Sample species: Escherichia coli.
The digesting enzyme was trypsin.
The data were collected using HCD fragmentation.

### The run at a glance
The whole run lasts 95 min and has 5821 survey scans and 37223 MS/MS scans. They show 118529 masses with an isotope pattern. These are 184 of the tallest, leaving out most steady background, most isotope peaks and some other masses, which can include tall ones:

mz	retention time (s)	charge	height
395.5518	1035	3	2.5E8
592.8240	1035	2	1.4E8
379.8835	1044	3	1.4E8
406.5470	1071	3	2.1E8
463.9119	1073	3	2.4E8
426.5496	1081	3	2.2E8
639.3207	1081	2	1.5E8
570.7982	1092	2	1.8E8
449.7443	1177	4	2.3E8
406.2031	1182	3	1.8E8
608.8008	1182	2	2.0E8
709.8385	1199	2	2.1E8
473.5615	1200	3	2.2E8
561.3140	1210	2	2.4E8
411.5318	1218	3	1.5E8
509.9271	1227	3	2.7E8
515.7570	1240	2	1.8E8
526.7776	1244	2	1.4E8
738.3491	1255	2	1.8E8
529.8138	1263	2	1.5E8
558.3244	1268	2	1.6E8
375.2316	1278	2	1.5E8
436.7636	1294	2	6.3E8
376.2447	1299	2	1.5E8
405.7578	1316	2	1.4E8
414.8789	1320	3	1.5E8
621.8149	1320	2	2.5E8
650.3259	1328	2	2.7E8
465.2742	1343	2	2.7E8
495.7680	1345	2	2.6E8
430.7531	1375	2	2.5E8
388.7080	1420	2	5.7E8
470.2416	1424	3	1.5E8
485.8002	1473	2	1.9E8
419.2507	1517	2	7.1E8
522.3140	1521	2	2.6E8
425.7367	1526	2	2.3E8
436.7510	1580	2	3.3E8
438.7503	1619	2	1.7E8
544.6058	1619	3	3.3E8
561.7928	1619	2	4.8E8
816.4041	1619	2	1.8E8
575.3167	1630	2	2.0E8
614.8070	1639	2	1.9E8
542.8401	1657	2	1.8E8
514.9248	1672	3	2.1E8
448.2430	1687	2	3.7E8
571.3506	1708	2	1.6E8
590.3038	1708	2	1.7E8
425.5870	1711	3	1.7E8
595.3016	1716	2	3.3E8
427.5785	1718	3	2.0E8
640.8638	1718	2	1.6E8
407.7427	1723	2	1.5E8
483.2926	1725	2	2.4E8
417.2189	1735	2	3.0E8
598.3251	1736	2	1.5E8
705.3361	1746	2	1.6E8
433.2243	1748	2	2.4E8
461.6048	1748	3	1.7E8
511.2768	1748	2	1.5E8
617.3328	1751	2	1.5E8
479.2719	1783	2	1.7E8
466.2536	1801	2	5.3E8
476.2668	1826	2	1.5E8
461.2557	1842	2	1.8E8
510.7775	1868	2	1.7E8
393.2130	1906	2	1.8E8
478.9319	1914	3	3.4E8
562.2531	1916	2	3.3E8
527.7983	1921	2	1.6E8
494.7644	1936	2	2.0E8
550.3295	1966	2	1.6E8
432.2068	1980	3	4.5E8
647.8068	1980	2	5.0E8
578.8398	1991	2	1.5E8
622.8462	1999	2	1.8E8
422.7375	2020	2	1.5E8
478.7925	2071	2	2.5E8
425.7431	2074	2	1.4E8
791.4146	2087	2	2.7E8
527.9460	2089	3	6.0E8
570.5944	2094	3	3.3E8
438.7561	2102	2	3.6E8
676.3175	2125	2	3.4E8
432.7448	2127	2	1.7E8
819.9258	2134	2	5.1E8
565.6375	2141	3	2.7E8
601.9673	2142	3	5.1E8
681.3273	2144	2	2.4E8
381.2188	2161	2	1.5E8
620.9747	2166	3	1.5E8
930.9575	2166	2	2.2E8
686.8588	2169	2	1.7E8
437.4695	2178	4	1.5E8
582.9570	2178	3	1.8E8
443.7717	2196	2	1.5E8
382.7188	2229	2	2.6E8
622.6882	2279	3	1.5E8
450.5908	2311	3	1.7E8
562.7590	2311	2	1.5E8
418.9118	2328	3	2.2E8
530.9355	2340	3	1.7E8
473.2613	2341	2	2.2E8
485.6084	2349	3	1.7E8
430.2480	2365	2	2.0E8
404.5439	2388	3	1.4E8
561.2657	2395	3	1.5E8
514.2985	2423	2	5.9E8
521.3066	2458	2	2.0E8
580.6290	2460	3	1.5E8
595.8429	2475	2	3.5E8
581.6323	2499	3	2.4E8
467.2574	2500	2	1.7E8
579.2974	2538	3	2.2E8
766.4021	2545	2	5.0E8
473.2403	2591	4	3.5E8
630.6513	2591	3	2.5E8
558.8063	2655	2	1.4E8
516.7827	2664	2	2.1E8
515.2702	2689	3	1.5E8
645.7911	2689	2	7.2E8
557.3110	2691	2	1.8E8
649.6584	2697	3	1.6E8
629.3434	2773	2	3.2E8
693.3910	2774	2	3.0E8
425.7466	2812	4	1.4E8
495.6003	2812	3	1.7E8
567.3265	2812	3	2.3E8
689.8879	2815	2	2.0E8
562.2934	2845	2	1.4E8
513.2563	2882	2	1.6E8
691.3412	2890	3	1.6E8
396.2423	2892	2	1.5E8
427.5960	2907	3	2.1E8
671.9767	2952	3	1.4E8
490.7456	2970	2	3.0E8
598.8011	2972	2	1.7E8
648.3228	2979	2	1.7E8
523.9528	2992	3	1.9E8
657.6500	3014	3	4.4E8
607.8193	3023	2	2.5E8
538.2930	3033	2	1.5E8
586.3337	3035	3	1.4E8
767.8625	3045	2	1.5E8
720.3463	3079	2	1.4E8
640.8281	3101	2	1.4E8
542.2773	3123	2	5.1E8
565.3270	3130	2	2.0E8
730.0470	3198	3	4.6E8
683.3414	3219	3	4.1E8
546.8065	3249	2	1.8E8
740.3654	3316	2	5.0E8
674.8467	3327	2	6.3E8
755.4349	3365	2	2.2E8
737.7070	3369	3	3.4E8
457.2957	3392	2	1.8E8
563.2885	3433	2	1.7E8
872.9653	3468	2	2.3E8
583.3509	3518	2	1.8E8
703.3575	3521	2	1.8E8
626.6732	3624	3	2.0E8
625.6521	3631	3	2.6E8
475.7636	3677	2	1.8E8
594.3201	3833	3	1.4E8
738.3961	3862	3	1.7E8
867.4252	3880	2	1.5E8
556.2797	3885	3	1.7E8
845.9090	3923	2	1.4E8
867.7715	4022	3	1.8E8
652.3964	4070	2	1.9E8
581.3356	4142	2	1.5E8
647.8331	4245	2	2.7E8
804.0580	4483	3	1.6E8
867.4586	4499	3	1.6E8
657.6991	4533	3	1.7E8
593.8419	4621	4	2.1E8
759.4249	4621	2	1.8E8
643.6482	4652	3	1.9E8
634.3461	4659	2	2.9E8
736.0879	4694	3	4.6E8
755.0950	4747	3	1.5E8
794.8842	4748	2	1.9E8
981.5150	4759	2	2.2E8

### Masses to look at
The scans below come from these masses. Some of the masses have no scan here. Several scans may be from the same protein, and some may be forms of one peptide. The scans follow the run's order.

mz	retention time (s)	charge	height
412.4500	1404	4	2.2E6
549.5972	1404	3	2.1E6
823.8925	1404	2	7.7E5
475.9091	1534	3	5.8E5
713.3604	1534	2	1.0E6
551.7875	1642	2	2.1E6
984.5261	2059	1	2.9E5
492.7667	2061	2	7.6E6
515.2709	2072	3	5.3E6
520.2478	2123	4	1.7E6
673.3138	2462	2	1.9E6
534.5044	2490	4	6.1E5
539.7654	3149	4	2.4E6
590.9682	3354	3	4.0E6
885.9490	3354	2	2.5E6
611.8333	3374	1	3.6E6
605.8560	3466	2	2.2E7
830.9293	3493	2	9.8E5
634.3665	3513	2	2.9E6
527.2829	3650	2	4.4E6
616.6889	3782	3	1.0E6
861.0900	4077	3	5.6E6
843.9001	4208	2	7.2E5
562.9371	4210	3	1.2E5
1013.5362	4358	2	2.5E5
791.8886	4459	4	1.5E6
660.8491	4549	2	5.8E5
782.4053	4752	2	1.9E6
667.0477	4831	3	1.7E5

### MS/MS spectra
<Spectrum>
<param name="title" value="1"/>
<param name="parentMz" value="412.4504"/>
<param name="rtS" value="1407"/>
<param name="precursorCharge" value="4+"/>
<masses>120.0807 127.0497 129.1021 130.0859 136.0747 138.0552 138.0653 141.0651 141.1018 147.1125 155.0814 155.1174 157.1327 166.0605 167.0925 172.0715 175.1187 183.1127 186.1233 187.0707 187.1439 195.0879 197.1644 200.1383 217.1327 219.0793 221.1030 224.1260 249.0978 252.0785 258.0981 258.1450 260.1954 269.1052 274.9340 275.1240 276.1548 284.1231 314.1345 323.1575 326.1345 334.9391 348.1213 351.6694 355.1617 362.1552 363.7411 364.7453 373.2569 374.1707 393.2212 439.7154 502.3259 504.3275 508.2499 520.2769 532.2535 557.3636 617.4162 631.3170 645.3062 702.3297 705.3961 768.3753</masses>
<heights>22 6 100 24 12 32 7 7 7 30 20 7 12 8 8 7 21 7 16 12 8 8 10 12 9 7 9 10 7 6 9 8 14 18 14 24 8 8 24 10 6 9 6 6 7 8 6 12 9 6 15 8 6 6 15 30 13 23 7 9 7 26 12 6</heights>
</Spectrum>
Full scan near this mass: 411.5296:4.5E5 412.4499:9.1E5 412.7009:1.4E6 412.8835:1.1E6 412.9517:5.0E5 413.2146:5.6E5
Peak annotations: 175.1187 is y1; 393.2212 is y3; 508.2499 is y4; 645.3062 is y5; 323.1575 is y5^2; 702.3297 is y6; 351.6694 is y6^2; 275.1240 is b2; 138.0653 is b2^2; 362.1552 is b3; 532.2535 is b5; 221.1030 is b6^3; 258.1450 is internal-SLG; 120.0807 is immonium F
Candidate peptides:
  HHSLGEGNIGHDAFR (99%)
Protein: Probable endonuclease 4 (nfo, P0A6C2)

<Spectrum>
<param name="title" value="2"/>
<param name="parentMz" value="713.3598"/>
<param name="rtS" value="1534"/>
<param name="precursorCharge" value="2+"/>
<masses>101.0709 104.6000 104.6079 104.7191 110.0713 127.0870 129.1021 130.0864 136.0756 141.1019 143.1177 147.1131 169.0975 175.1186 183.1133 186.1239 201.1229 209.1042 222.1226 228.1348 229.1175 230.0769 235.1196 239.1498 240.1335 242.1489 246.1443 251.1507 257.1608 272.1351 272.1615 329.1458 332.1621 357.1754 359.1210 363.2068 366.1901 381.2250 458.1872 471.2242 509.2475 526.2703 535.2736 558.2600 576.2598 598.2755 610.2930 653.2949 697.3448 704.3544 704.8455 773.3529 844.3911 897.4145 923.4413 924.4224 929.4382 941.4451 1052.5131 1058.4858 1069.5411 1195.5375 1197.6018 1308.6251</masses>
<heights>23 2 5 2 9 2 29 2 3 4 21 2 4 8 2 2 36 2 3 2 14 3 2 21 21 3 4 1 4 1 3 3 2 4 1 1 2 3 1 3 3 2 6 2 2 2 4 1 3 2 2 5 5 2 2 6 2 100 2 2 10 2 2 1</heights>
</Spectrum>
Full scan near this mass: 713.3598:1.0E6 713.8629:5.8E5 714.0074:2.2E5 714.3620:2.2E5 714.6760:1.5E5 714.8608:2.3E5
Peak annotations: 175.1186 is y1; 509.2475 is y4; 610.2930 is y5; 773.3529 is y6; 844.3911 is y7; 941.4451 is y8; 471.2242 is y8^2; 1069.5411 is y9; 535.2736 is y9^2; 1197.6018 is y10; 229.1175 is b2; 357.1754 is b3; 272.1351 is y2-17; 923.4413 is y8-18; 924.4224 is y8-17; 1052.5131 is y9-17; 526.2703 is y9-18^2; 201.1229 is a2; 704.3544 is precursor-18^2; 704.8455 is precursor-17^2; 141.1019 is internal-PA-28; 169.0975 is internal-PA; 242.1489 is internal-LQ; 257.1608 is internal-QK; 332.1621 is internal-PAY; 653.2949 is internal-PAYTGY; 101.0709 is immonium Q; 136.0756 is immonium Y
Candidate peptides:
  DLQKPAYTGYNR (99%)
Protein: Uncharacterized protein YbiI (ybiI, P41039)

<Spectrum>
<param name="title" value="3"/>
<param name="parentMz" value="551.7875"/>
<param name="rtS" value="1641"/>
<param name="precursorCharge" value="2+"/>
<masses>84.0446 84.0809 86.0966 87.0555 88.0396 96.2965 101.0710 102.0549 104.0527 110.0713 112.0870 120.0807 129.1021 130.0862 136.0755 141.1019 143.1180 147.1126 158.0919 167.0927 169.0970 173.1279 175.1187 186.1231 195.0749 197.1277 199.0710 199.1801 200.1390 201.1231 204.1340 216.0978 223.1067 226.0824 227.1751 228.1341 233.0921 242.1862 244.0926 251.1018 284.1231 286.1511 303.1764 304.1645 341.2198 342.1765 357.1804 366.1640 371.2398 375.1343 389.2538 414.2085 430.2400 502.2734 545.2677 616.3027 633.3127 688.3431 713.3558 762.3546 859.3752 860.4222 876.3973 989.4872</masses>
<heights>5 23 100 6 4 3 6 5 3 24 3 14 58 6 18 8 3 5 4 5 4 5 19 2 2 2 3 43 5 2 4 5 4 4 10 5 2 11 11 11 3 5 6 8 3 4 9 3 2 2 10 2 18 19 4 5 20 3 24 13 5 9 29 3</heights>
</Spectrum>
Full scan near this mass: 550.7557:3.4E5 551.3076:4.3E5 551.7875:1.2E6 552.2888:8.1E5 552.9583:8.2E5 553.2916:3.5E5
Peak annotations: 175.1187 is y1; 303.1764 is y2; 502.2734 is y4; 633.3127 is y5; 762.3546 is y6; 876.3973 is y7; 989.4872 is y8; 227.1751 is b2; 341.2198 is b3; 158.0919 is y1-17; 286.1511 is y2-17; 414.2085 is y3-17; 859.3752 is y7-17; 199.1801 is a2; 200.1390 is internal-LN-28; 216.0978 is internal-NE-28; 226.0824 is internal-NE-18; 228.1341 is internal-LN; 244.0926 is internal-NE; 375.1343 is internal-NEM; 84.0446 is immonium E-18; 86.0966 is immonium L/I; 87.0555 is immonium N; 101.0710 is immonium Q; 102.0549 is immonium E; 104.0527 is immonium M; 112.0870 is immonium R-17
Candidate peptides:
  LLNEMAQQR (99%)
Protein: L-glyceraldehyde 3-phosphate reductase (gpr, Q46851)

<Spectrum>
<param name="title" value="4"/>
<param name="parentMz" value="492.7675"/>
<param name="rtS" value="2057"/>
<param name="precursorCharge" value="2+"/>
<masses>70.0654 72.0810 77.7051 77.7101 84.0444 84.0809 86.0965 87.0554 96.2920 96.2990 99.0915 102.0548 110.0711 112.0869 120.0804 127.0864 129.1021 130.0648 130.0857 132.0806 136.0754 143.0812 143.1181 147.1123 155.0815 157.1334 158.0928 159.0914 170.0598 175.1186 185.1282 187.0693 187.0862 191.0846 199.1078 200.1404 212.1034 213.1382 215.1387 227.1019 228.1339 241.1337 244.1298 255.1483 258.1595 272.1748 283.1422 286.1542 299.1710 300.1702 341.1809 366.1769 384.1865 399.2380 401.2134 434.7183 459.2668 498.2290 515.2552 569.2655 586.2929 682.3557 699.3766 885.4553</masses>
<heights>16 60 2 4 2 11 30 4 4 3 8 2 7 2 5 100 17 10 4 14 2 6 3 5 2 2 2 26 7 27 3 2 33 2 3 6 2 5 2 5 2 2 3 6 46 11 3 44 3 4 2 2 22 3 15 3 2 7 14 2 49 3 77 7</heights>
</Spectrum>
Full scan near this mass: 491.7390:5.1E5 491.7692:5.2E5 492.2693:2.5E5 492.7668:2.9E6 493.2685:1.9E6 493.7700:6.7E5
Peak annotations: 175.1186 is y1; 401.2134 is y3; 515.2552 is y4; 586.2929 is y5; 699.3766 is y6; 885.4553 is y7; 286.1542 is b2; 399.2380 is b3; 158.0928 is y1-17; 384.1865 is y3-17; 498.2290 is y4-17; 569.2655 is y5-17; 682.3557 is y6-17; 434.7183 is y7-17^2; 258.1595 is a2; 157.1334 is internal-LA-28; 185.1282 is internal-LA; 199.1078 is internal-PE-28; 212.1034 is internal-NP; 227.1019 is internal-PE; 272.1748 is internal-WL-28; 299.1710 is internal-LAN; 300.1702 is internal-WL; 70.0654 is immonium P; 72.0810 is immonium V; 84.0444 is immonium E-18; 86.0965 is immonium L/I; 87.0554 is immonium N; 102.0548 is immonium E; 112.0869 is immonium R-17; 159.0914 is immonium W
Candidate peptides:
  VWLANPER (99%)
Protein: L-glyceraldehyde 3-phosphate reductase (gpr, Q46851)

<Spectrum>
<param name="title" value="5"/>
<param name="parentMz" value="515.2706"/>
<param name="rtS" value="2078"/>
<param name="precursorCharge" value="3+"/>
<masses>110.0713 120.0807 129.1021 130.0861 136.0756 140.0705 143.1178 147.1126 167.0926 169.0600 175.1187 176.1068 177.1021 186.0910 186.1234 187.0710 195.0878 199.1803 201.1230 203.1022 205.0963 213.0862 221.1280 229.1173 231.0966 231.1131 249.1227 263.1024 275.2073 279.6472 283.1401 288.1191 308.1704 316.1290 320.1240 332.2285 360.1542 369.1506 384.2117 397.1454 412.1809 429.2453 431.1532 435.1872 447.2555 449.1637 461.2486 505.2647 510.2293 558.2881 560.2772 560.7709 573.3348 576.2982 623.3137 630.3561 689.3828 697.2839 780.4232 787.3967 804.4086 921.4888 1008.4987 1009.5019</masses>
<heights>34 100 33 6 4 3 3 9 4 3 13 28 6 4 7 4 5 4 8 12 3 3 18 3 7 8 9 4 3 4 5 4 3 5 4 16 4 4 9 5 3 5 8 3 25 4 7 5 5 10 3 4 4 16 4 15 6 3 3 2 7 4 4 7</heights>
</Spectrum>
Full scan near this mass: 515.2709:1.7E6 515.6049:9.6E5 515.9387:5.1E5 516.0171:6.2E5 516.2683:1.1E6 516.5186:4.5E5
Peak annotations: 175.1187 is y1; 573.3348 is y5; 630.3561 is y6; 384.2117 is y7^2; 921.4888 is y9; 461.2486 is y9^2; 397.1454 is b4; 510.2293 is b5; 623.3137 is b6; 369.1506 is a4; 110.0713 is immonium H
Candidate peptides:
  DSGHLIPGHGGILDR (99%)
Protein: Phosphatidate cytidylyltransferase (cdsA, P0ABG2)

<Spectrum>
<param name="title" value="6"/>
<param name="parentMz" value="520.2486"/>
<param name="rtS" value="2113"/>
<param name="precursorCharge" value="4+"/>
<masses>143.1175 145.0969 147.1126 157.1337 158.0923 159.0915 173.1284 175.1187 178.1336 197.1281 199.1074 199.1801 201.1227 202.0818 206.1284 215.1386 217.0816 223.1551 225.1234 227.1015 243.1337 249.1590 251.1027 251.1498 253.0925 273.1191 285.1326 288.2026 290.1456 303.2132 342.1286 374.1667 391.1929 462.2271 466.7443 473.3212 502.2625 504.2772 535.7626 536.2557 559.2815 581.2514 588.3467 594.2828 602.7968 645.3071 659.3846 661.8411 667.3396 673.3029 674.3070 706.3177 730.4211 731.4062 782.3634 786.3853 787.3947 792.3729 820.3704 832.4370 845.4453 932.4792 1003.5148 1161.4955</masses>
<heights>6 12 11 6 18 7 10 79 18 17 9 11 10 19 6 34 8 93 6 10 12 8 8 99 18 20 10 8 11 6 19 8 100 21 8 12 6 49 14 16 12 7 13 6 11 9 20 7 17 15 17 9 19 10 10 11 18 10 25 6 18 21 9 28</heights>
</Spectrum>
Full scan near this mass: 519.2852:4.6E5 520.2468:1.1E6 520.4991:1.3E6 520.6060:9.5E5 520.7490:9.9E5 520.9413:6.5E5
Peak annotations: 175.1187 is y1; 290.1456 is y2; 391.1929 is y3; 504.2772 is y4; 667.3396 is y5; 782.3634 is y6; 251.1498 is b2; 786.3853 is b7; 462.2271 is b8^2; 535.7626 is b9^2; 706.3177 is b12^2; 158.0923 is y1-17; 273.1191 is y2-17; 374.1667 is y3-17; 223.1551 is a2; 197.1281 is internal-IT-18; 199.1074 is internal-PE-28; 215.1386 is internal-IT; 217.0816 is internal-TD; 227.1015 is internal-PE; 285.1326 is internal-HF; 342.1286 is internal-PED; 673.3029 is internal-PEATHH
Candidate peptides:
  HLPEATHHFPEDYITDR (99%)
Protein: GTPase Era (era, P58070)

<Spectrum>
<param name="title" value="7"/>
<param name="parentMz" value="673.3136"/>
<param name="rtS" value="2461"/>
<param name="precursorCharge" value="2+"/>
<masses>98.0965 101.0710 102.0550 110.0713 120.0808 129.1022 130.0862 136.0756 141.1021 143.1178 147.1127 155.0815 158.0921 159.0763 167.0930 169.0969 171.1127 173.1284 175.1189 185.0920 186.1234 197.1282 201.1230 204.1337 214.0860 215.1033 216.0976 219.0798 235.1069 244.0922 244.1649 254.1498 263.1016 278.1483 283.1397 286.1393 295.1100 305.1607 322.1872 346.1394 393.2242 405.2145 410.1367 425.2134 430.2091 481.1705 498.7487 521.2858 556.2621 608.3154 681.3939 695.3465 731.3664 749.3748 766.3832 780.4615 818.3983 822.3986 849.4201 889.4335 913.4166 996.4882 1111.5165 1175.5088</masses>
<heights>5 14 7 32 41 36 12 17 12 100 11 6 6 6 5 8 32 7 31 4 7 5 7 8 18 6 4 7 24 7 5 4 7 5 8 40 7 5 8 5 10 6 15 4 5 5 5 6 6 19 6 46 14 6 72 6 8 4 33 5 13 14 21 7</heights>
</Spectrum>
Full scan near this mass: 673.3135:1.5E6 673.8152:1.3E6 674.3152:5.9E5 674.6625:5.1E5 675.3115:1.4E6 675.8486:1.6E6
Peak annotations: 175.1189 is y1; 322.1872 is y2; 393.2242 is y3; 521.2858 is y4; 608.3154 is y5; 695.3465 is y6; 766.3832 is y7; 913.4166 is y8; 1175.5088 is y10; 171.1127 is b2; 286.1393 is b3; 158.0921 is y1-17; 305.1607 is y2-17; 849.4201 is y8-64; 996.4882 is y9-64; 1111.5165 is y10-64; 143.1178 is a2; 159.0763 is internal-AS; 215.1033 is internal-VD; 216.0976 is internal-SQ; 219.0798 is internal-M(ox)A; 235.1069 is internal-DF-28; 263.1016 is internal-DF; 295.1100 is internal-FM(ox); 410.1367 is internal-DFM(ox); 101.0710 is immonium Q; 120.0808 is immonium F
Candidate peptides:
  AVDFM(ox)ASSQAFR (99%)
Protein: Uncharacterized protein YibT (yibT, P0C265)

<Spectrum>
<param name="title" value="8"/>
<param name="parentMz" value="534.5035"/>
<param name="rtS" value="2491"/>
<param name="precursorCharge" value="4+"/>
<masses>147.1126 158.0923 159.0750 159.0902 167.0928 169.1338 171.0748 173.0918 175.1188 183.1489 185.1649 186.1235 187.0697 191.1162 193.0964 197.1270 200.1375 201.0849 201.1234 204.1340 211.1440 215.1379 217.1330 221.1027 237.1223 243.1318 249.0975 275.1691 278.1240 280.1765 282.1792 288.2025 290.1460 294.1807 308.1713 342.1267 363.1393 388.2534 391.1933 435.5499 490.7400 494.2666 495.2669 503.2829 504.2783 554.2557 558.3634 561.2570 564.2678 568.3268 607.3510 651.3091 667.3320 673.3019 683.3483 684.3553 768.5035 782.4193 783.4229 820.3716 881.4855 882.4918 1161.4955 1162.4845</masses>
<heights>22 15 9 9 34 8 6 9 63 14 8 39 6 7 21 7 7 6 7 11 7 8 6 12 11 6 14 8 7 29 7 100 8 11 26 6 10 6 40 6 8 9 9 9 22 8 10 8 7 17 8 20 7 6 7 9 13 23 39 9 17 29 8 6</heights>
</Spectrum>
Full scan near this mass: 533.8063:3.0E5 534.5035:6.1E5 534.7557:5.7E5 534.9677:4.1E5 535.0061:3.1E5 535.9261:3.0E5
Compared with scan 6, this peptide measures about 57.02 Da heavier. Recurring here: that scan's y1, y2, y3 and y4. Shifted by that mass, divided by the ion's charge: scan 6's b2 to 308.1713, b8^2 to 490.7400, b9^2 to 564.2678.
Peak annotations: 175.1188 is y1; 290.1460 is y2; 391.1933 is y3; 504.2783 is y4; 308.1713 is b2; 490.7400 is b8^2; 564.2678 is b9^2; 158.0923 is y1-17; 167.0928 is a1; 280.1765 is a2; 342.1267 is internal-PED; 673.3019 is internal-PEATHH
Candidate peptides:
  (cam)-HLPEATHHFPEDYITDR (60%)
  H(cam)LPEATHHFPEDYITDR (10%)
  something else (30%)
Protein: GTPase Era (era, P58070), if the peptide is right

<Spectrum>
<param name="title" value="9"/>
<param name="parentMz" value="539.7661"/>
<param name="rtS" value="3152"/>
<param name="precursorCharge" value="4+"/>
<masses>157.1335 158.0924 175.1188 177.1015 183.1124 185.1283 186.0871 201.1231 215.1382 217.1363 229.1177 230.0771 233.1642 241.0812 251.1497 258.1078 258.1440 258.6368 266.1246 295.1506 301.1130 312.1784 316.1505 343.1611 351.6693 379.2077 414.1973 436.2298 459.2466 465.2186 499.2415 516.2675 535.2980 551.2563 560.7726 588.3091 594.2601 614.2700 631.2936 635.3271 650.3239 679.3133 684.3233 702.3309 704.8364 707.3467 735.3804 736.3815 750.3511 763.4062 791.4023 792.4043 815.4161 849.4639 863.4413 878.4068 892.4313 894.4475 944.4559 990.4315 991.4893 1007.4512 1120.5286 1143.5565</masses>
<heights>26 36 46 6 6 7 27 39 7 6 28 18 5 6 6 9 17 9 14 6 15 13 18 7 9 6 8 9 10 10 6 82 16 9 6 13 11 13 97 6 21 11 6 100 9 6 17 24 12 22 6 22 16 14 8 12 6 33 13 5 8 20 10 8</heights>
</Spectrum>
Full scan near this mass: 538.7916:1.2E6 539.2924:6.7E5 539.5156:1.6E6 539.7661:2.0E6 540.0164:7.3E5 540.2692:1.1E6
Peak annotations: nothing assigned
Candidate peptides: unassigned

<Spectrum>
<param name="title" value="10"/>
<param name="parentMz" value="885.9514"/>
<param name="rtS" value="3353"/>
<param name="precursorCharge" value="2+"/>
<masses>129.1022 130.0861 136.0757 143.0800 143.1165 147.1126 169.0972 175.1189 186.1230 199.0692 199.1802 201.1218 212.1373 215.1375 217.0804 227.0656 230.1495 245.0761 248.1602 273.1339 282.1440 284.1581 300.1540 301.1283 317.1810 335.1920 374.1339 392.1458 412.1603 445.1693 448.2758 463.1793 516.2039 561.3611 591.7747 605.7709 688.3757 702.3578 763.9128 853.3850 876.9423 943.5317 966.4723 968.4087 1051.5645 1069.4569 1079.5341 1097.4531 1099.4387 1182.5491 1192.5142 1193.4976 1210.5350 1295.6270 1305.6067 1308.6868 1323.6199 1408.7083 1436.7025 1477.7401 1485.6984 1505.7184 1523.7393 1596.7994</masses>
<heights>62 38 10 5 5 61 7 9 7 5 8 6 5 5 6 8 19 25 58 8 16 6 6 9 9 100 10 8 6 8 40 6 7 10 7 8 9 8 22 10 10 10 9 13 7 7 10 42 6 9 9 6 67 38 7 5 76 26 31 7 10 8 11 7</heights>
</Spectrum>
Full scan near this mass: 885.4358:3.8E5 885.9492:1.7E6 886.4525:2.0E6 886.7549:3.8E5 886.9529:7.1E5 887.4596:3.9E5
Peak annotations: 147.1126 is y1; 248.1602 is y2; 335.1920 is y3; 448.2758 is y4; 561.3611 is y5; 763.9128 is y13^2; 245.0761 is b2; 392.1458 is b3; 463.1793 is b4; 853.3850 is b7; 968.4087 is b8; 1097.4531 is b9; 1210.5350 is b10; 605.7709 is b10^2; 1323.6199 is b11; 1436.7025 is b12; 1523.7393 is b13; 129.1022 is y1-18; 130.0861 is y1-17; 230.1495 is y2-18; 317.1810 is y3-18; 227.0656 is b2-18; 374.1339 is b3-18; 445.1693 is b4-18; 516.2039 is b5-18; 1192.5142 is b10-18; 1305.6067 is b11-18; 1505.7184 is b13-18; 217.0804 is a2; 1069.4569 is a9; 1295.6270 is a11; 1408.7083 is a12; 876.9423 is precursor-18^2; 143.0800 is internal-AA; 201.1218 is internal-IS; 136.0757 is immonium Y
Candidate peptides:
  EDFAAYRDELIISTK (99%)
Protein: L-glyceraldehyde 3-phosphate reductase (gpr, Q46851)

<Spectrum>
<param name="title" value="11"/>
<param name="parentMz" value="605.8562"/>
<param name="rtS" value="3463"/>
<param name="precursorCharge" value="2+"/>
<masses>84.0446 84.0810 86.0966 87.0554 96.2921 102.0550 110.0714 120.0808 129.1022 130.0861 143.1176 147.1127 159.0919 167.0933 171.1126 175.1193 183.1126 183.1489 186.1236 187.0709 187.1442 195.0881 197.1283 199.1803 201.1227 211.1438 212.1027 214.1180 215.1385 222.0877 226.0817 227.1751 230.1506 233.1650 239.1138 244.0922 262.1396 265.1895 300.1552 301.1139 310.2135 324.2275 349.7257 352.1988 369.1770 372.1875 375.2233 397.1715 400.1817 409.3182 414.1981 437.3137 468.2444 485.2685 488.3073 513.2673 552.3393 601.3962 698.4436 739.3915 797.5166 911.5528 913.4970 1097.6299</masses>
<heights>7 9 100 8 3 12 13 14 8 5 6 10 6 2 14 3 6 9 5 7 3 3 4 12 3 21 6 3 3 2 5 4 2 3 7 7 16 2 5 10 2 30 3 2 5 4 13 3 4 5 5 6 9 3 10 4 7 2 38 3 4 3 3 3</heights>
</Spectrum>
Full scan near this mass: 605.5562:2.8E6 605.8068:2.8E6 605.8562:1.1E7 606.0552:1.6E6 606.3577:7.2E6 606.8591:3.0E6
Peak annotations: 147.1127 is y1; 262.1396 is y2; 375.2233 is y3; 488.3073 is y4; 601.3962 is y5; 698.4436 is y6; 349.7257 is y6^2; 797.5166 is y7; 911.5528 is y8; 171.1126 is b2; 300.1552 is b3; 414.1981 is b4; 513.2673 is b5; 129.1022 is y1-18; 130.0861 is y1-17; 397.1715 is b4-17; 143.1176 is a2; 485.2685 is a5; 183.1489 is internal-PL-28; 186.1236 is internal-NV-28; 187.0709 is internal-GE; 197.1283 is internal-VP; 199.1803 is internal-LL-28; 211.1438 is internal-PL; 214.1180 is internal-NV; 226.0817 is internal-EN-18; 227.1751 is internal-LL; 244.0922 is internal-EN; 301.1139 is internal-GEN; 310.2135 is internal-VPL; 324.2275 is internal-PLL; 400.1817 is internal-GENV; 437.3137 is internal-PLLI; 552.3393 is internal-PLLID; 84.0446 is immonium E-18; 84.0810 is immonium K-17; 86.0966 is immonium L/I; 87.0554 is immonium N; 102.0550 is immonium E
Candidate peptides:
  LGENVPLLIDK (99%)
Protein: Uncharacterized protein YibT (yibT, P0C265)

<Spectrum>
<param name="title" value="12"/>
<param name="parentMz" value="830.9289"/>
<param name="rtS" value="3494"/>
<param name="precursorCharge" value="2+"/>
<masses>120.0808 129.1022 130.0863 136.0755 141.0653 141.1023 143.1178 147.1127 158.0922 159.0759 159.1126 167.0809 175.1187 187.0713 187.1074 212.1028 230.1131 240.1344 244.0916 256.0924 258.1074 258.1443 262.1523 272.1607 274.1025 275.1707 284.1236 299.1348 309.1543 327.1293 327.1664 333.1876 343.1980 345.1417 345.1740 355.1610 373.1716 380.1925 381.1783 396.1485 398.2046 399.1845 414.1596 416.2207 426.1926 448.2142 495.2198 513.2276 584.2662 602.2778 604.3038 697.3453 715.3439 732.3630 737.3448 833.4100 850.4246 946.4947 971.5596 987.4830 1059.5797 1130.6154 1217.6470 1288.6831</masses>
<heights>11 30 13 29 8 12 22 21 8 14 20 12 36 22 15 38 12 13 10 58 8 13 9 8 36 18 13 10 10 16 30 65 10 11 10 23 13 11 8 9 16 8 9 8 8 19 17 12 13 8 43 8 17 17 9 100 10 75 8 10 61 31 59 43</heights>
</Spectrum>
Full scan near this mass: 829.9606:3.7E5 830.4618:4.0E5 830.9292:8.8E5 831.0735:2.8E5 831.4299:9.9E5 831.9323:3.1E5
Peak annotations: 175.1187 is y1; 262.1523 is y2; 333.1876 is y3; 448.2142 is y4; 604.3038 is y6; 732.3630 is y7; 833.4100 is y8; 946.4947 is y9; 1059.5797 is y10; 1130.6154 is y11; 1217.6470 is y12; 1288.6831 is y13; 187.0713 is b2; 274.1025 is b3; 373.1716 is b4; 602.2778 is b7; 158.0922 is y1-17; 256.0924 is b3-18; 355.1610 is b4-18; 513.2276 is b6-18; 584.2662 is b7-18; 697.3453 is b8-18; 159.0759 is a2; 345.1740 is a4; 159.1126 is internal-SV-28; 187.1074 is internal-SV; 212.1028 is internal-TQ-18; 230.1131 is internal-TQ; 240.1344 is internal-SVA-18; 258.1443 is internal-SVA; 272.1607 is internal-SAL; 343.1980 is internal-ITQ
Candidate peptides:
  ADSVASALITQGVDASR (99%)
Protein: Probable lipoprotein YiaD (yiaD, P37665)

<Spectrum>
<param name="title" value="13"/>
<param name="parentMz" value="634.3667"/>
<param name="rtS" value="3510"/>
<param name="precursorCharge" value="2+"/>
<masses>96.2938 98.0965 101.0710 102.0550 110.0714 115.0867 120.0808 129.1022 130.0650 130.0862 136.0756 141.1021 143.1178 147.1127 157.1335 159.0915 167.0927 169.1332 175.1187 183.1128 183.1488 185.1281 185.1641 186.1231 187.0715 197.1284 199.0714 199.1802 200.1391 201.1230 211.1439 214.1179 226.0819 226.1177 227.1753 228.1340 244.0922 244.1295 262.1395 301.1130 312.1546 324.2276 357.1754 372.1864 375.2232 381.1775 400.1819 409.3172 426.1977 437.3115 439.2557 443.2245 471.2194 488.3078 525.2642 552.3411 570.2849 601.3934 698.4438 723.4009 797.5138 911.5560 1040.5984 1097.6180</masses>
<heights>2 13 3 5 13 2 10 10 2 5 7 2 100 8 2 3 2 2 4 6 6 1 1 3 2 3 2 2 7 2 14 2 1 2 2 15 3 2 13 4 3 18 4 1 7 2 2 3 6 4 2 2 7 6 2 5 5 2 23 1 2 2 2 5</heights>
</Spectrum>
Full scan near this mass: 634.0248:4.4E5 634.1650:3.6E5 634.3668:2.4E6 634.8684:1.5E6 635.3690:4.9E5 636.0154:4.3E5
Relative to scan 11, the neutral mass is about 57.02 Da heavier. Shared peaks include scan 11's y1, y2, y3, y4, y5, y6, y7 and y8. Moved by the same mass: that scan's b2 to 228.1340, b3 to 357.1754, b4 to 471.2194, b5 to 570.2849.
Peak annotations: 147.1127 is y1; 262.1395 is y2; 375.2232 is y3; 488.3078 is y4; 601.3934 is y5; 698.4438 is y6; 797.5138 is y7; 911.5560 is y8; 1040.5984 is y9; 1097.6180 is y10; 228.1340 is b2; 357.1754 is b3; 471.2194 is b4; 570.2849 is b5; 129.1022 is y1-18; 130.0862 is y1-17; 244.1295 is y2-18; 143.1178 is a1; 200.1391 is a2; 443.2245 is a4; 169.1332 is internal-VP-28; 183.1488 is internal-PL-28; 186.1231 is internal-NV-28; 187.0715 is internal-GE; 197.1284 is internal-VP; 199.1802 is internal-LL-28; 211.1439 is internal-PL; 214.1179 is internal-NV; 226.0819 is internal-EN-18; 227.1753 is internal-LL; 244.0922 is internal-EN; 301.1130 is internal-GEN; 324.2276 is internal-PLL; 400.1819 is internal-GENV; 437.3115 is internal-PLLI; 552.3411 is internal-PLLID; 102.0550 is immonium E
Candidate peptides:
  (cam)-LGENVPLLIDK (90%)
Protein: Uncharacterized protein YibT (yibT, P0C265)

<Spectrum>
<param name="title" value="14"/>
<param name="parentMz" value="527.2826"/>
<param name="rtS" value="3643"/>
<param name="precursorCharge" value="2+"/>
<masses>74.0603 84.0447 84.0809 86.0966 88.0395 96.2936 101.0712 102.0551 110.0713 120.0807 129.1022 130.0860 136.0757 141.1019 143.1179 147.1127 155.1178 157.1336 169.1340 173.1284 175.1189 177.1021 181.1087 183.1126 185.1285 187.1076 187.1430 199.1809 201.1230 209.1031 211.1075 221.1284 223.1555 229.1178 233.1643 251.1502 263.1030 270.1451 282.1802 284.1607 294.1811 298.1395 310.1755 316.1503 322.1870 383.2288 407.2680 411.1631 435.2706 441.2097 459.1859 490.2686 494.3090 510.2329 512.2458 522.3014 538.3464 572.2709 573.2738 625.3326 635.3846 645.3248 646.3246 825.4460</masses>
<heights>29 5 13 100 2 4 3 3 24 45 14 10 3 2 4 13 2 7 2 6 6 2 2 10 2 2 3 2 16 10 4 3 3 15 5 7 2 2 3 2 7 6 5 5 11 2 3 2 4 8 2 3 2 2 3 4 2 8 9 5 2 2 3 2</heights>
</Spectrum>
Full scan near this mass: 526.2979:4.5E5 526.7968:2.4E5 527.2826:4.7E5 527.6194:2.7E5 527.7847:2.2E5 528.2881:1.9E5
Peak annotations: 441.2097 is y4; 512.2458 is y5; 625.3326 is y6; 825.4460 is y8; 229.1178 is b2; 316.1503 is b3; 211.1075 is b2-18; 298.1395 is b3-18; 201.1230 is a2; 322.1870 is internal-LAH; 435.2706 is internal-LLAH; 86.0966 is immonium L/I; 88.0395 is immonium D; 110.0713 is immonium H
Candidate peptides:
  LDSLLAHLGD (99%)
Protein: UPF0502 protein YceH (yceH, Q8X8M9)

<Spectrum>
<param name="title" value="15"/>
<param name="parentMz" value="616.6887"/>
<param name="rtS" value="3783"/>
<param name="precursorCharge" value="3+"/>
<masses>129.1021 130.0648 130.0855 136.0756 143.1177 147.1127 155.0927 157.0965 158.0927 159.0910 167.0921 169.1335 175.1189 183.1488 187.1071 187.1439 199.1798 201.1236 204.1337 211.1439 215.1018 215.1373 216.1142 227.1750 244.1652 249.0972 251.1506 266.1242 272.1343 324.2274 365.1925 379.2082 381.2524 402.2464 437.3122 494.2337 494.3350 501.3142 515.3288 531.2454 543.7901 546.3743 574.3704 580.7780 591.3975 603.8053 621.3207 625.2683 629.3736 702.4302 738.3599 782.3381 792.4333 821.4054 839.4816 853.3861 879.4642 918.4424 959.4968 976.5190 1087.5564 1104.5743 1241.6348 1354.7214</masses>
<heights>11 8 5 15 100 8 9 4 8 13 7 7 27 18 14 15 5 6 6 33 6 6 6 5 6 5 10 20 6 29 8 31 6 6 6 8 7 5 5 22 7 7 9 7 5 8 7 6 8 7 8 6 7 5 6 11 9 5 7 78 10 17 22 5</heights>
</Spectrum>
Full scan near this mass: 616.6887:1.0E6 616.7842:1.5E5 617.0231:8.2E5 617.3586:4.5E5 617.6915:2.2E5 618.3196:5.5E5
Peak annotations: 175.1189 is y1; 402.2464 is y3; 515.3288 is y4; 629.3736 is y5; 792.4333 is y6; 879.4642 is y7; 976.5190 is y8; 1104.5743 is y9; 1241.6348 is y10; 621.3207 is y10^2; 1354.7214 is y11; 839.4816 is y14^2; 381.2524 is b3; 494.3350 is b4; 158.0927 is y1-17; 272.1343 is y2-17; 959.4968 is y8-17; 1087.5564 is y9-17; 543.7901 is y9-18^2; 143.1177 is a1; 183.1488 is internal-PL-28; 199.1798 is internal-LL-28; 211.1439 is internal-PL; 227.1750 is internal-LL; 251.1506 is internal-IH; 266.1242 is internal-HQ; 324.2274 is internal-PLL; 379.2082 is internal-IHQ; 437.3122 is internal-PLLI; 574.3704 is internal-PLLIH; 702.4302 is internal-PLLIHQ; 136.0756 is immonium Y
Candidate peptides:
  (cam)-IPLLIHQPSYNLLNR (25%)
  something else (75%)
Protein: L-glyceraldehyde 3-phosphate reductase (gpr, Q46851), if the peptide is right

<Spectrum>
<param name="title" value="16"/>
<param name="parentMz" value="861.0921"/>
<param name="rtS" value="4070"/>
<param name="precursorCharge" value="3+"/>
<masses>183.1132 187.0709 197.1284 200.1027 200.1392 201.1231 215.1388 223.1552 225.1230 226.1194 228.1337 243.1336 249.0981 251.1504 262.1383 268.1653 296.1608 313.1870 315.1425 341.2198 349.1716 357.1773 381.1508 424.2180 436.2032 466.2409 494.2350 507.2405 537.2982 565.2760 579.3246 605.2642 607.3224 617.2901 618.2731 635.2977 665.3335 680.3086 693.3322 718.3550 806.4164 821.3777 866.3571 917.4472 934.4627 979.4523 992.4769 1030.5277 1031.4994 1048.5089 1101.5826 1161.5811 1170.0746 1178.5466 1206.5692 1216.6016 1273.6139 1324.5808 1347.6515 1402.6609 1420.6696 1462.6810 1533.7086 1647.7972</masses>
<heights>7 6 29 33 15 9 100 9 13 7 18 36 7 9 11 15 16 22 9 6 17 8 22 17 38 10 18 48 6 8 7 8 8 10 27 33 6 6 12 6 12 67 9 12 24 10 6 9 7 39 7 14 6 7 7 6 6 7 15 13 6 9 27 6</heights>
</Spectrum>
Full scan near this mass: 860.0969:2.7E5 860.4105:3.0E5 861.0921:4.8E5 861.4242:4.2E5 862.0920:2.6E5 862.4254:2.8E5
Peak annotations: 262.1383 is y2; 349.1716 is y3; 436.2032 is y4; 507.2405 is y5; 635.2977 is y6; 821.3777 is y7; 934.4627 is y8; 1048.5089 is y9; 1161.5811 is y10; 1347.6515 is y12; 1462.6810 is y13; 1533.7086 is y14; 1170.0746 is y21^2; 243.1336 is b2; 1420.6696 is b13; 1647.7972 is b15; 617.2901 is y6-18; 618.2731 is y6-17; 225.1230 is b2-18; 296.1608 is b3-18; 424.2180 is b4-18; 537.2982 is b5-18; 917.4472 is b8-18; 1030.5277 is b9-18; 1216.6016 is b11-18; 1273.6139 is b12-18; 1402.6609 is b13-18; 215.1388 is a2; 187.0709 is internal-AD; 200.1027 is internal-AQ; 200.1392 is internal-LN-28; 223.1552 is internal-HI-28; 228.1337 is internal-LN; 251.1504 is internal-HI; 313.1870 is internal-LAQ; 315.1425 is internal-WQ; 341.2198 is internal-LNL; 357.1773 is internal-QID; 381.1508 is internal-DQH; 494.2350 is internal-IDQH
Candidate peptides:
  ELAQIDQHIADGELNLWQASSDK (99%)
Protein: L-glyceraldehyde 3-phosphate reductase (gpr, Q46851)

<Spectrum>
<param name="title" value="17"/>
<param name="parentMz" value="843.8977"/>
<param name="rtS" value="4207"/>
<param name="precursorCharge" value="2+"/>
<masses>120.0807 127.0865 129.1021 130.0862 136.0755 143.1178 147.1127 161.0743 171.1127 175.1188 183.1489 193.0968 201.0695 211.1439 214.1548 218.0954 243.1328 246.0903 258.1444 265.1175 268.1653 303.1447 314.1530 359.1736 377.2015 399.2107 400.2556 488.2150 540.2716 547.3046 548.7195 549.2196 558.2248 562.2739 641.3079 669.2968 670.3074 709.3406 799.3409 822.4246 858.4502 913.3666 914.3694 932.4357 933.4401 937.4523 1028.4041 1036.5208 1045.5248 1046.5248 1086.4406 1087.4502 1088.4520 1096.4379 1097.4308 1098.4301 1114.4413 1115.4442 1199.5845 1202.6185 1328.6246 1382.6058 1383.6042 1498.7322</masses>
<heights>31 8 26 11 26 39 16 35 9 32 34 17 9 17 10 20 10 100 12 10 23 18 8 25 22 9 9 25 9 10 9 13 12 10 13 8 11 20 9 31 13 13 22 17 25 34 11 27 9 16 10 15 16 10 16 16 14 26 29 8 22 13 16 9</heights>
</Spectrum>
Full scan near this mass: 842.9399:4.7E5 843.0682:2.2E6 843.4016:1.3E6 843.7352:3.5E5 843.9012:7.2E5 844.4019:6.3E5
Peak annotations: 175.1188 is y1; 399.2107 is y3; 562.2739 is y4; 709.3406 is y5; 822.4246 is y6; 937.4523 is y7; 1036.5208 is y8; 1199.5845 is y9; 1328.6246 is y10; 1498.7322 is y12; 246.0903 is b2; 359.1736 is b3; 488.2150 is b4; 161.0743 is a1; 218.0954 is a2; 143.1178 is internal-GL-28; 171.1127 is internal-GL; 243.1328 is internal-LE; 120.0807 is immonium F; 136.0755 is immonium Y
Candidate peptides:
  (cam)-MGLEYVDIFYSHR (85%)
  something else (15%)
Protein: L-glyceraldehyde 3-phosphate reductase (gpr, Q46851)

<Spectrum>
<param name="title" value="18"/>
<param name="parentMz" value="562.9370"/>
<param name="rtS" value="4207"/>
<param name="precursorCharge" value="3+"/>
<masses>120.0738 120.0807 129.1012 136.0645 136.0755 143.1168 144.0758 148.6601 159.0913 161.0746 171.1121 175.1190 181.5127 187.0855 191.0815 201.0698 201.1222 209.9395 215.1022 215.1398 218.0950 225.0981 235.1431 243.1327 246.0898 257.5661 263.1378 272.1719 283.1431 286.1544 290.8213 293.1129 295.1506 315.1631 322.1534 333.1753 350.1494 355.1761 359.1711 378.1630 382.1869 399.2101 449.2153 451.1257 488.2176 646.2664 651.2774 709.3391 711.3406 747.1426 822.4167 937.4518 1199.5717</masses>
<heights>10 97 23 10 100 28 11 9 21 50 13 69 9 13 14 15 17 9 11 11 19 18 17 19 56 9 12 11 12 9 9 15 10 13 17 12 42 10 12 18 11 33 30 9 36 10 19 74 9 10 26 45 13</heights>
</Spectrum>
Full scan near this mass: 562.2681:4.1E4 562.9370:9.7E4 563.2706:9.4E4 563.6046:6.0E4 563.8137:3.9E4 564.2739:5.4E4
The same neutral mass as scan 17, at another charge and at about the same time. Shared peaks include that scan's b3, b4, y1, y3, y5, y6, y7 and y9.
Peak annotations: 175.1190 is y1; 399.2101 is y3; 709.3391 is y5; 355.1761 is y5^2; 822.4167 is y6; 937.4518 is y7; 1199.5717 is y9; 246.0898 is b2; 359.1711 is b3; 488.2176 is b4; 651.2774 is b5; 295.1506 is y2-17; 382.1869 is y3-17; 161.0746 is a1; 218.0950 is a2; 143.1168 is internal-GL-28; 171.1121 is internal-GL; 215.1022 is internal-VD; 215.1398 is internal-LE-28; 225.0981 is internal-SH; 235.1431 is internal-YV-28; 243.1327 is internal-LE; 263.1378 is internal-YV; 293.1129 is internal-EY; 378.1630 is internal-YVD; 120.0807 is immonium F; 136.0755 is immonium Y
Candidate peptides:
  (cam)-MGLEYVDIFYSHR (75%)
  something else (25%)
Protein: L-glyceraldehyde 3-phosphate reductase (gpr, Q46851), if the peptide is right

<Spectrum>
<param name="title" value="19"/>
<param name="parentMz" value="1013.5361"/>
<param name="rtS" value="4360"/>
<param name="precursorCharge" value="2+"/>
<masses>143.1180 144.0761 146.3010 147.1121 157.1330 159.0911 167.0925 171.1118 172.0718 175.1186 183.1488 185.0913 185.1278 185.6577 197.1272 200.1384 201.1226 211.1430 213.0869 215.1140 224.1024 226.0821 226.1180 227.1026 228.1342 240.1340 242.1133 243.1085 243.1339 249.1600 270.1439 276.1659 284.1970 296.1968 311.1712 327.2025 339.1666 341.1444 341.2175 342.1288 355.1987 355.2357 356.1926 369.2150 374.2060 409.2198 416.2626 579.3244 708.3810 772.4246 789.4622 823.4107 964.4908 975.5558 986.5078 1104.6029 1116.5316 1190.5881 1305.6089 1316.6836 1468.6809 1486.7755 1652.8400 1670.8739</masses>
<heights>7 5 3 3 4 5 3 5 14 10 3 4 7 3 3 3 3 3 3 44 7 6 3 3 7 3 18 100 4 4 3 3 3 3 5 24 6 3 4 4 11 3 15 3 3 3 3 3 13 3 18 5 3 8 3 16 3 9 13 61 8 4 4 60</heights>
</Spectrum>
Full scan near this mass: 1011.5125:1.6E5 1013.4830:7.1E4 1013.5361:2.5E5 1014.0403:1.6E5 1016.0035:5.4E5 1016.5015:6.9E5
Peak annotations: 175.1186 is y1; 416.2626 is y3; 579.3244 is y4; 789.4622 is y6; 975.5558 is y8; 1104.6029 is y9; 1316.6836 is y11; 1486.7755 is y13; 1670.8739 is y15; 172.0718 is b1; 243.1085 is b2; 356.1926 is b3; 226.0821 is b2-17; 339.1666 is b3-17; 144.0761 is a1; 215.1140 is a2; 143.1180 is internal-GI-28; 157.1330 is internal-AI-28; 171.1118 is internal-GI; 183.1488 is internal-IP-28; 185.0913 is internal-PS; 185.1278 is internal-AI; 197.1272 is internal-VP; 211.1430 is internal-IP; 213.0869 is internal-PD; 224.1024 is internal-PSG-18; 242.1133 is internal-PSG; 342.1288 is internal-PDE; 355.1987 is internal-IPSG; 369.2150 is internal-AIPS; 374.2060 is internal-PLY
Candidate peptides:
  (cam)-NAIPSGIPDESVPLYLQR (90%)
Protein: Uncharacterized protein YibT (yibT, P0C265)

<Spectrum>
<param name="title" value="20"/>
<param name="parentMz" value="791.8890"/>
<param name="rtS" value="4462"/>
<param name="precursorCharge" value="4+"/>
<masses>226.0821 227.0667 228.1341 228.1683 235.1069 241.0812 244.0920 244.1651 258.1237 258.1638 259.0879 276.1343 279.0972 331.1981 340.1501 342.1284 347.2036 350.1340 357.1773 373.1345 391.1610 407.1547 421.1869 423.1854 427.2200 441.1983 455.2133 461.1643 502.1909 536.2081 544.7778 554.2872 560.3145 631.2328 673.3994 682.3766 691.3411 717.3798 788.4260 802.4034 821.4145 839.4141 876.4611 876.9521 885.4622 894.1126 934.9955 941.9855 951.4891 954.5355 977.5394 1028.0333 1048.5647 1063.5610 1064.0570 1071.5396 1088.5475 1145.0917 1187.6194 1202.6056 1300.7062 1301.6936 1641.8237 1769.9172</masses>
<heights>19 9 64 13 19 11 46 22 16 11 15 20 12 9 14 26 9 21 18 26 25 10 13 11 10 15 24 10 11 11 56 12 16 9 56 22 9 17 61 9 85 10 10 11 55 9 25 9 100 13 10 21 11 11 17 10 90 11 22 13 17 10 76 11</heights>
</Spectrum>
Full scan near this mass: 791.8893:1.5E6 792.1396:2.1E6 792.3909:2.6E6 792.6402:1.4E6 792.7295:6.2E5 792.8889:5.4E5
Peak annotations: 347.2036 is y3; 560.3145 is y5; 673.3994 is y6; 788.4260 is y7; 951.4891 is y8; 1088.5475 is y9; 544.7778 is y9^2; 1187.6194 is y10; 1300.7062 is y11; 1641.8237 is y14; 821.4145 is y14^2; 1769.9172 is y15; 885.4622 is y15^2; 934.9955 is y16^2; 1028.0333 is y17^2; 1063.5610 is y18^2; 1145.0917 is y19^2; 1202.6056 is y20^2; 228.1341 is b2; 357.1773 is b3; 876.4611 is y15-18^2; 876.9521 is y15-17^2; 340.1501 is b3-17; 226.0821 is internal-NE-18; 228.1683 is internal-VK; 235.1069 is internal-YA; 244.0920 is internal-NE; 258.1237 is internal-AW; 276.1343 is internal-FQ; 279.0972 is internal-DY; 342.1284 is internal-PED; 350.1340 is internal-DYA; 373.1345 is internal-NEE; 391.1610 is internal-FQD; 407.1547 is internal-QDY; 421.1869 is internal-YAW; 455.2133 is internal-PEDL; 691.3411 is internal-PEDLVH; 1064.0570 is y18^2 isotope
Candidate peptides:
  INEEFQDYAWVKPEDLVHYDLNVATR (99%)
Protein: Nucleoside triphosphatase NudI (nudI, P52006)

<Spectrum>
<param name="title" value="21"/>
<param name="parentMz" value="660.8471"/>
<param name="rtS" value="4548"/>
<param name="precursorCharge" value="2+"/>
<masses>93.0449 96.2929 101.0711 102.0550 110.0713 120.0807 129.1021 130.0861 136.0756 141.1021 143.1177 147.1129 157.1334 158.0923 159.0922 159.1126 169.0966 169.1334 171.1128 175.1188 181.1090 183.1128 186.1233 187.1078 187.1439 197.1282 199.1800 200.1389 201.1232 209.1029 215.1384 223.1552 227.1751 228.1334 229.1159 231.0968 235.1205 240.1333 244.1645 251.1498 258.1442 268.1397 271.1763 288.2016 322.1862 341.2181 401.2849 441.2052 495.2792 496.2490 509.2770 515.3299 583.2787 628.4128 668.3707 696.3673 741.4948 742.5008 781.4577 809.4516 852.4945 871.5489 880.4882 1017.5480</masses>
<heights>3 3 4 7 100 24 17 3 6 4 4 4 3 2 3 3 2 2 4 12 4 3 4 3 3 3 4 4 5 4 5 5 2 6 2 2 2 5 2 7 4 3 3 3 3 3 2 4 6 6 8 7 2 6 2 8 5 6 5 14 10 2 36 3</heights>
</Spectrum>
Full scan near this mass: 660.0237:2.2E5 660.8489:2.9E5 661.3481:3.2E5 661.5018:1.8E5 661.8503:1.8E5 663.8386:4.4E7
Relative to scan 14, this peptide measures about 267.13 Da heavier. Shared peaks include scan 14's y4. Moved by the same mass: that scan's b2 to 496.2490 (b4 here), b3 to 583.2787 (b5 here).
Peak annotations: 441.2052 is y4; 268.1397 is b2; 496.2490 is b4; 583.2787 is b5; 696.3673 is b6; 809.4516 is b7; 880.4882 is b8; 1017.5480 is b9; 509.2770 is b9^2; 668.3707 is a6; 781.4577 is a7; 852.4945 is a8; 143.1177 is internal-LG-28; 171.1128 is internal-LG; 181.1090 is internal-AH-28; 183.1128 is internal-SL-18; 199.1800 is internal-LL-28; 201.1232 is internal-SL; 209.1029 is internal-AH; 223.1552 is internal-HL-28; 227.1751 is internal-LL; 229.1159 is internal-LD; 251.1498 is internal-HL; 322.1862 is internal-LAH; 101.0711 is immonium Q; 110.0713 is immonium H
Candidate peptides:
  (pyro)-QRLDSLLAHLGD (99%)
Protein: UPF0502 protein YceH (yceH, Q8X8M9)

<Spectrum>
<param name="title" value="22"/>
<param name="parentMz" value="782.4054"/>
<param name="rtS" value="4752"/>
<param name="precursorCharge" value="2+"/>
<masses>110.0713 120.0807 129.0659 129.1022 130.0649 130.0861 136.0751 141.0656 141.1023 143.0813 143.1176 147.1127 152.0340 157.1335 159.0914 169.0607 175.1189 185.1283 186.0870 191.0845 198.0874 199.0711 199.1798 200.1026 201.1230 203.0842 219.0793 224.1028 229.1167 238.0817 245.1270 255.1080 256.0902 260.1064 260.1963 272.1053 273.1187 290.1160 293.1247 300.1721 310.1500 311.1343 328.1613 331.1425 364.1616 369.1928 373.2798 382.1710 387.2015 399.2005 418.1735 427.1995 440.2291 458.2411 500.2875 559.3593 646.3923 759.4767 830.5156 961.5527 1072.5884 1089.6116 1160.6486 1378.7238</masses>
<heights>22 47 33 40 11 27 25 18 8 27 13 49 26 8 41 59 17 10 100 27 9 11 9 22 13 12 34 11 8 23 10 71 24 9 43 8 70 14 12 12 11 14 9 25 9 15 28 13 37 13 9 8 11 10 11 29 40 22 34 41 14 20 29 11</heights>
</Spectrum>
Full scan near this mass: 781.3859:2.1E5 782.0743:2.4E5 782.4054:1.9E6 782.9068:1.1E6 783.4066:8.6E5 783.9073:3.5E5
Peak annotations: 147.1127 is y1; 260.1963 is y2; 373.2798 is y3; 559.3593 is y4; 646.3923 is y5; 759.4767 is y6; 830.5156 is y7; 961.5527 is y8; 1089.6116 is y9; 1160.6486 is y10; 1378.7238 is y12; 186.0870 is b2; 273.1187 is b3; 129.1022 is y1-18; 130.0861 is y1-17; 1072.5884 is y9-17; 169.0607 is b2-17; 255.1080 is b3-18; 256.0902 is b3-17; 245.1270 is a3; 157.1335 is internal-AL-28; 185.1283 is internal-AL; 191.0845 is internal-SM-28; 200.1026 is internal-AQ; 201.1230 is internal-LS; 203.0842 is internal-MA; 219.0793 is internal-SM; 260.1064 is internal-QM; 272.1053 is internal-SMA-18; 290.1160 is internal-SMA; 300.1721 is internal-WL; 331.1425 is internal-MAQ; 369.1928 is internal-LSW-18; 387.2015 is internal-LSW; 418.1735 is internal-QSMA; 458.2411 is internal-ALSW; 500.2875 is internal-LSWL; 159.0914 is immonium W
Candidate peptides:
  GQSMAQMALSWLLK (99%)
Protein: L-glyceraldehyde 3-phosphate reductase (gpr, Q46851)

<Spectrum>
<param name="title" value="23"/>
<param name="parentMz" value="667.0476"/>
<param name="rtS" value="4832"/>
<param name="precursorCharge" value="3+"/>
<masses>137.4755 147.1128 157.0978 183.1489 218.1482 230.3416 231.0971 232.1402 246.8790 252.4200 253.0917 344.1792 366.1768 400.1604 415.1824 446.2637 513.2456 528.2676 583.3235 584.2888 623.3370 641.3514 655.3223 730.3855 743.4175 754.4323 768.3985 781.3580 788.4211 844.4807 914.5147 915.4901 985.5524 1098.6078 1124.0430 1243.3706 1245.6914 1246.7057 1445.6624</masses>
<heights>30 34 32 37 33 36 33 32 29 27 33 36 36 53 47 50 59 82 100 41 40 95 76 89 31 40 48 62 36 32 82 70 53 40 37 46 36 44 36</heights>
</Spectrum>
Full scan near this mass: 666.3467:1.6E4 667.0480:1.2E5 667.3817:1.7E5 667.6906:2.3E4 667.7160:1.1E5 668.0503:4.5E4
Peak annotations: 147.1128 is y1; 218.1482 is y2; 446.2637 is y4; 583.3235 is y5; 730.3855 is y6; 914.5147 is y8; 985.5524 is y9; 1245.6914 is y11; 528.2676 is b5; 641.3514 is b6; 754.4323 is b7; 623.3370 is b6-18; 183.1489 is a2; 231.0971 is internal-TE; 253.0917 is internal-HD; 344.1792 is internal-TEL; 366.1768 is internal-HDI; 400.1604 is internal-FHD; 415.1824 is internal-PSTE; 513.2456 is internal-LFHD; 1246.7057 is y11 isotope
Candidate peptides:
  LPSTELIFIAALFHDIAK (98%)
Protein: Bifunctional uridylyltransferase/uridylyl-removing enzyme (glnD, Q8X8Y6)

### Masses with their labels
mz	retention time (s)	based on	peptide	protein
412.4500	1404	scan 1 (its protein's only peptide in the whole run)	HHSLGEGNIGHDAFR	nfo (rests on one peptide)
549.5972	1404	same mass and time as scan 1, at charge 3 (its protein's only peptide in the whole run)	HHSLGEGNIGHDAFR	nfo (rests on one peptide)
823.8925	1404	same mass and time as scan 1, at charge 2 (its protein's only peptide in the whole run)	HHSLGEGNIGHDAFR	nfo (rests on one peptide)
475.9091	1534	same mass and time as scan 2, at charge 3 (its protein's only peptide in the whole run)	DLQKPAYTGYNR	ybiI (rests on one peptide)
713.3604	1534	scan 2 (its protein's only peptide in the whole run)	DLQKPAYTGYNR	ybiI (rests on one peptide)
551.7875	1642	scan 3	LLNEMAQQR	gpr
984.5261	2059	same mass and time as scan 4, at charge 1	VWLANPER	gpr
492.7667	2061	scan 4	VWLANPER	gpr
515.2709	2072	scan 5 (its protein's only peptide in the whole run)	DSGHLIPGHGGILDR	cdsA (rests on one peptide)
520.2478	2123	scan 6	HLPEATHHFPEDYITDR	era
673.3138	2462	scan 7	AVDFM(ox)ASSQAFR	yibT
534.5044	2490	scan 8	(cam)-HLPEATHHFPEDYITDR (uncertain)	era, if the peptide is right
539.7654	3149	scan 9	unlabelled	-
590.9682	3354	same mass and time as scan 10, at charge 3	EDFAAYRDELIISTK	gpr
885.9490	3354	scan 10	EDFAAYRDELIISTK	gpr
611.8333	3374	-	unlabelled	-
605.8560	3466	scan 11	LGENVPLLIDK	yibT
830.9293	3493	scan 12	ADSVASALITQGVDASR	yiaD
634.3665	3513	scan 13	(cam)-LGENVPLLIDK	yibT
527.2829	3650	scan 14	LDSLLAHLGD	yceH
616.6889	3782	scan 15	(cam)-IPLLIHQPSYNLLNR (only a guess)	gpr, if the peptide is right
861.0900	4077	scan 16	ELAQIDQHIADGELNLWQASSDK	gpr
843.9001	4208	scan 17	(cam)-MGLEYVDIFYSHR	gpr
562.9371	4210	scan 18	(cam)-MGLEYVDIFYSHR (uncertain)	gpr, if the peptide is right
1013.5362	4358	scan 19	(cam)-NAIPSGIPDESVPLYLQR	yibT
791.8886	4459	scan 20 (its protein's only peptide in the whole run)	INEEFQDYAWVKPEDLVHYDLNVATR	nudI (rests on one peptide)
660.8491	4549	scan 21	(pyro)-QRLDSLLAHLGD	yceH
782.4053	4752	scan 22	GQSMAQMALSWLLK	gpr
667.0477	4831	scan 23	LPSTELIFIAALFHDIAK	glnD

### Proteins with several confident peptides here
- Scans 3, 4, 10, 16, 17 and 22: 6 peptides of L-glyceraldehyde 3-phosphate reductase (gpr, Q46851). These scans cover residues 2-9, 83-97, 127-139, 269-291 and 324-346 of its 346 residues. Scans 15 and 18 may belong here too.
- Scans 7, 11, 13 and 19: 3 peptides of Uncharacterized protein YibT (yibT, P0C265). These scans cover residues 4-26 and 36-53 of its 69 residues.
- Scans 14 and 21: 2 peptides of UPF0502 protein YceH (yceH, Q8X8M9). These scans cover residues 204-215 of its 215 residues.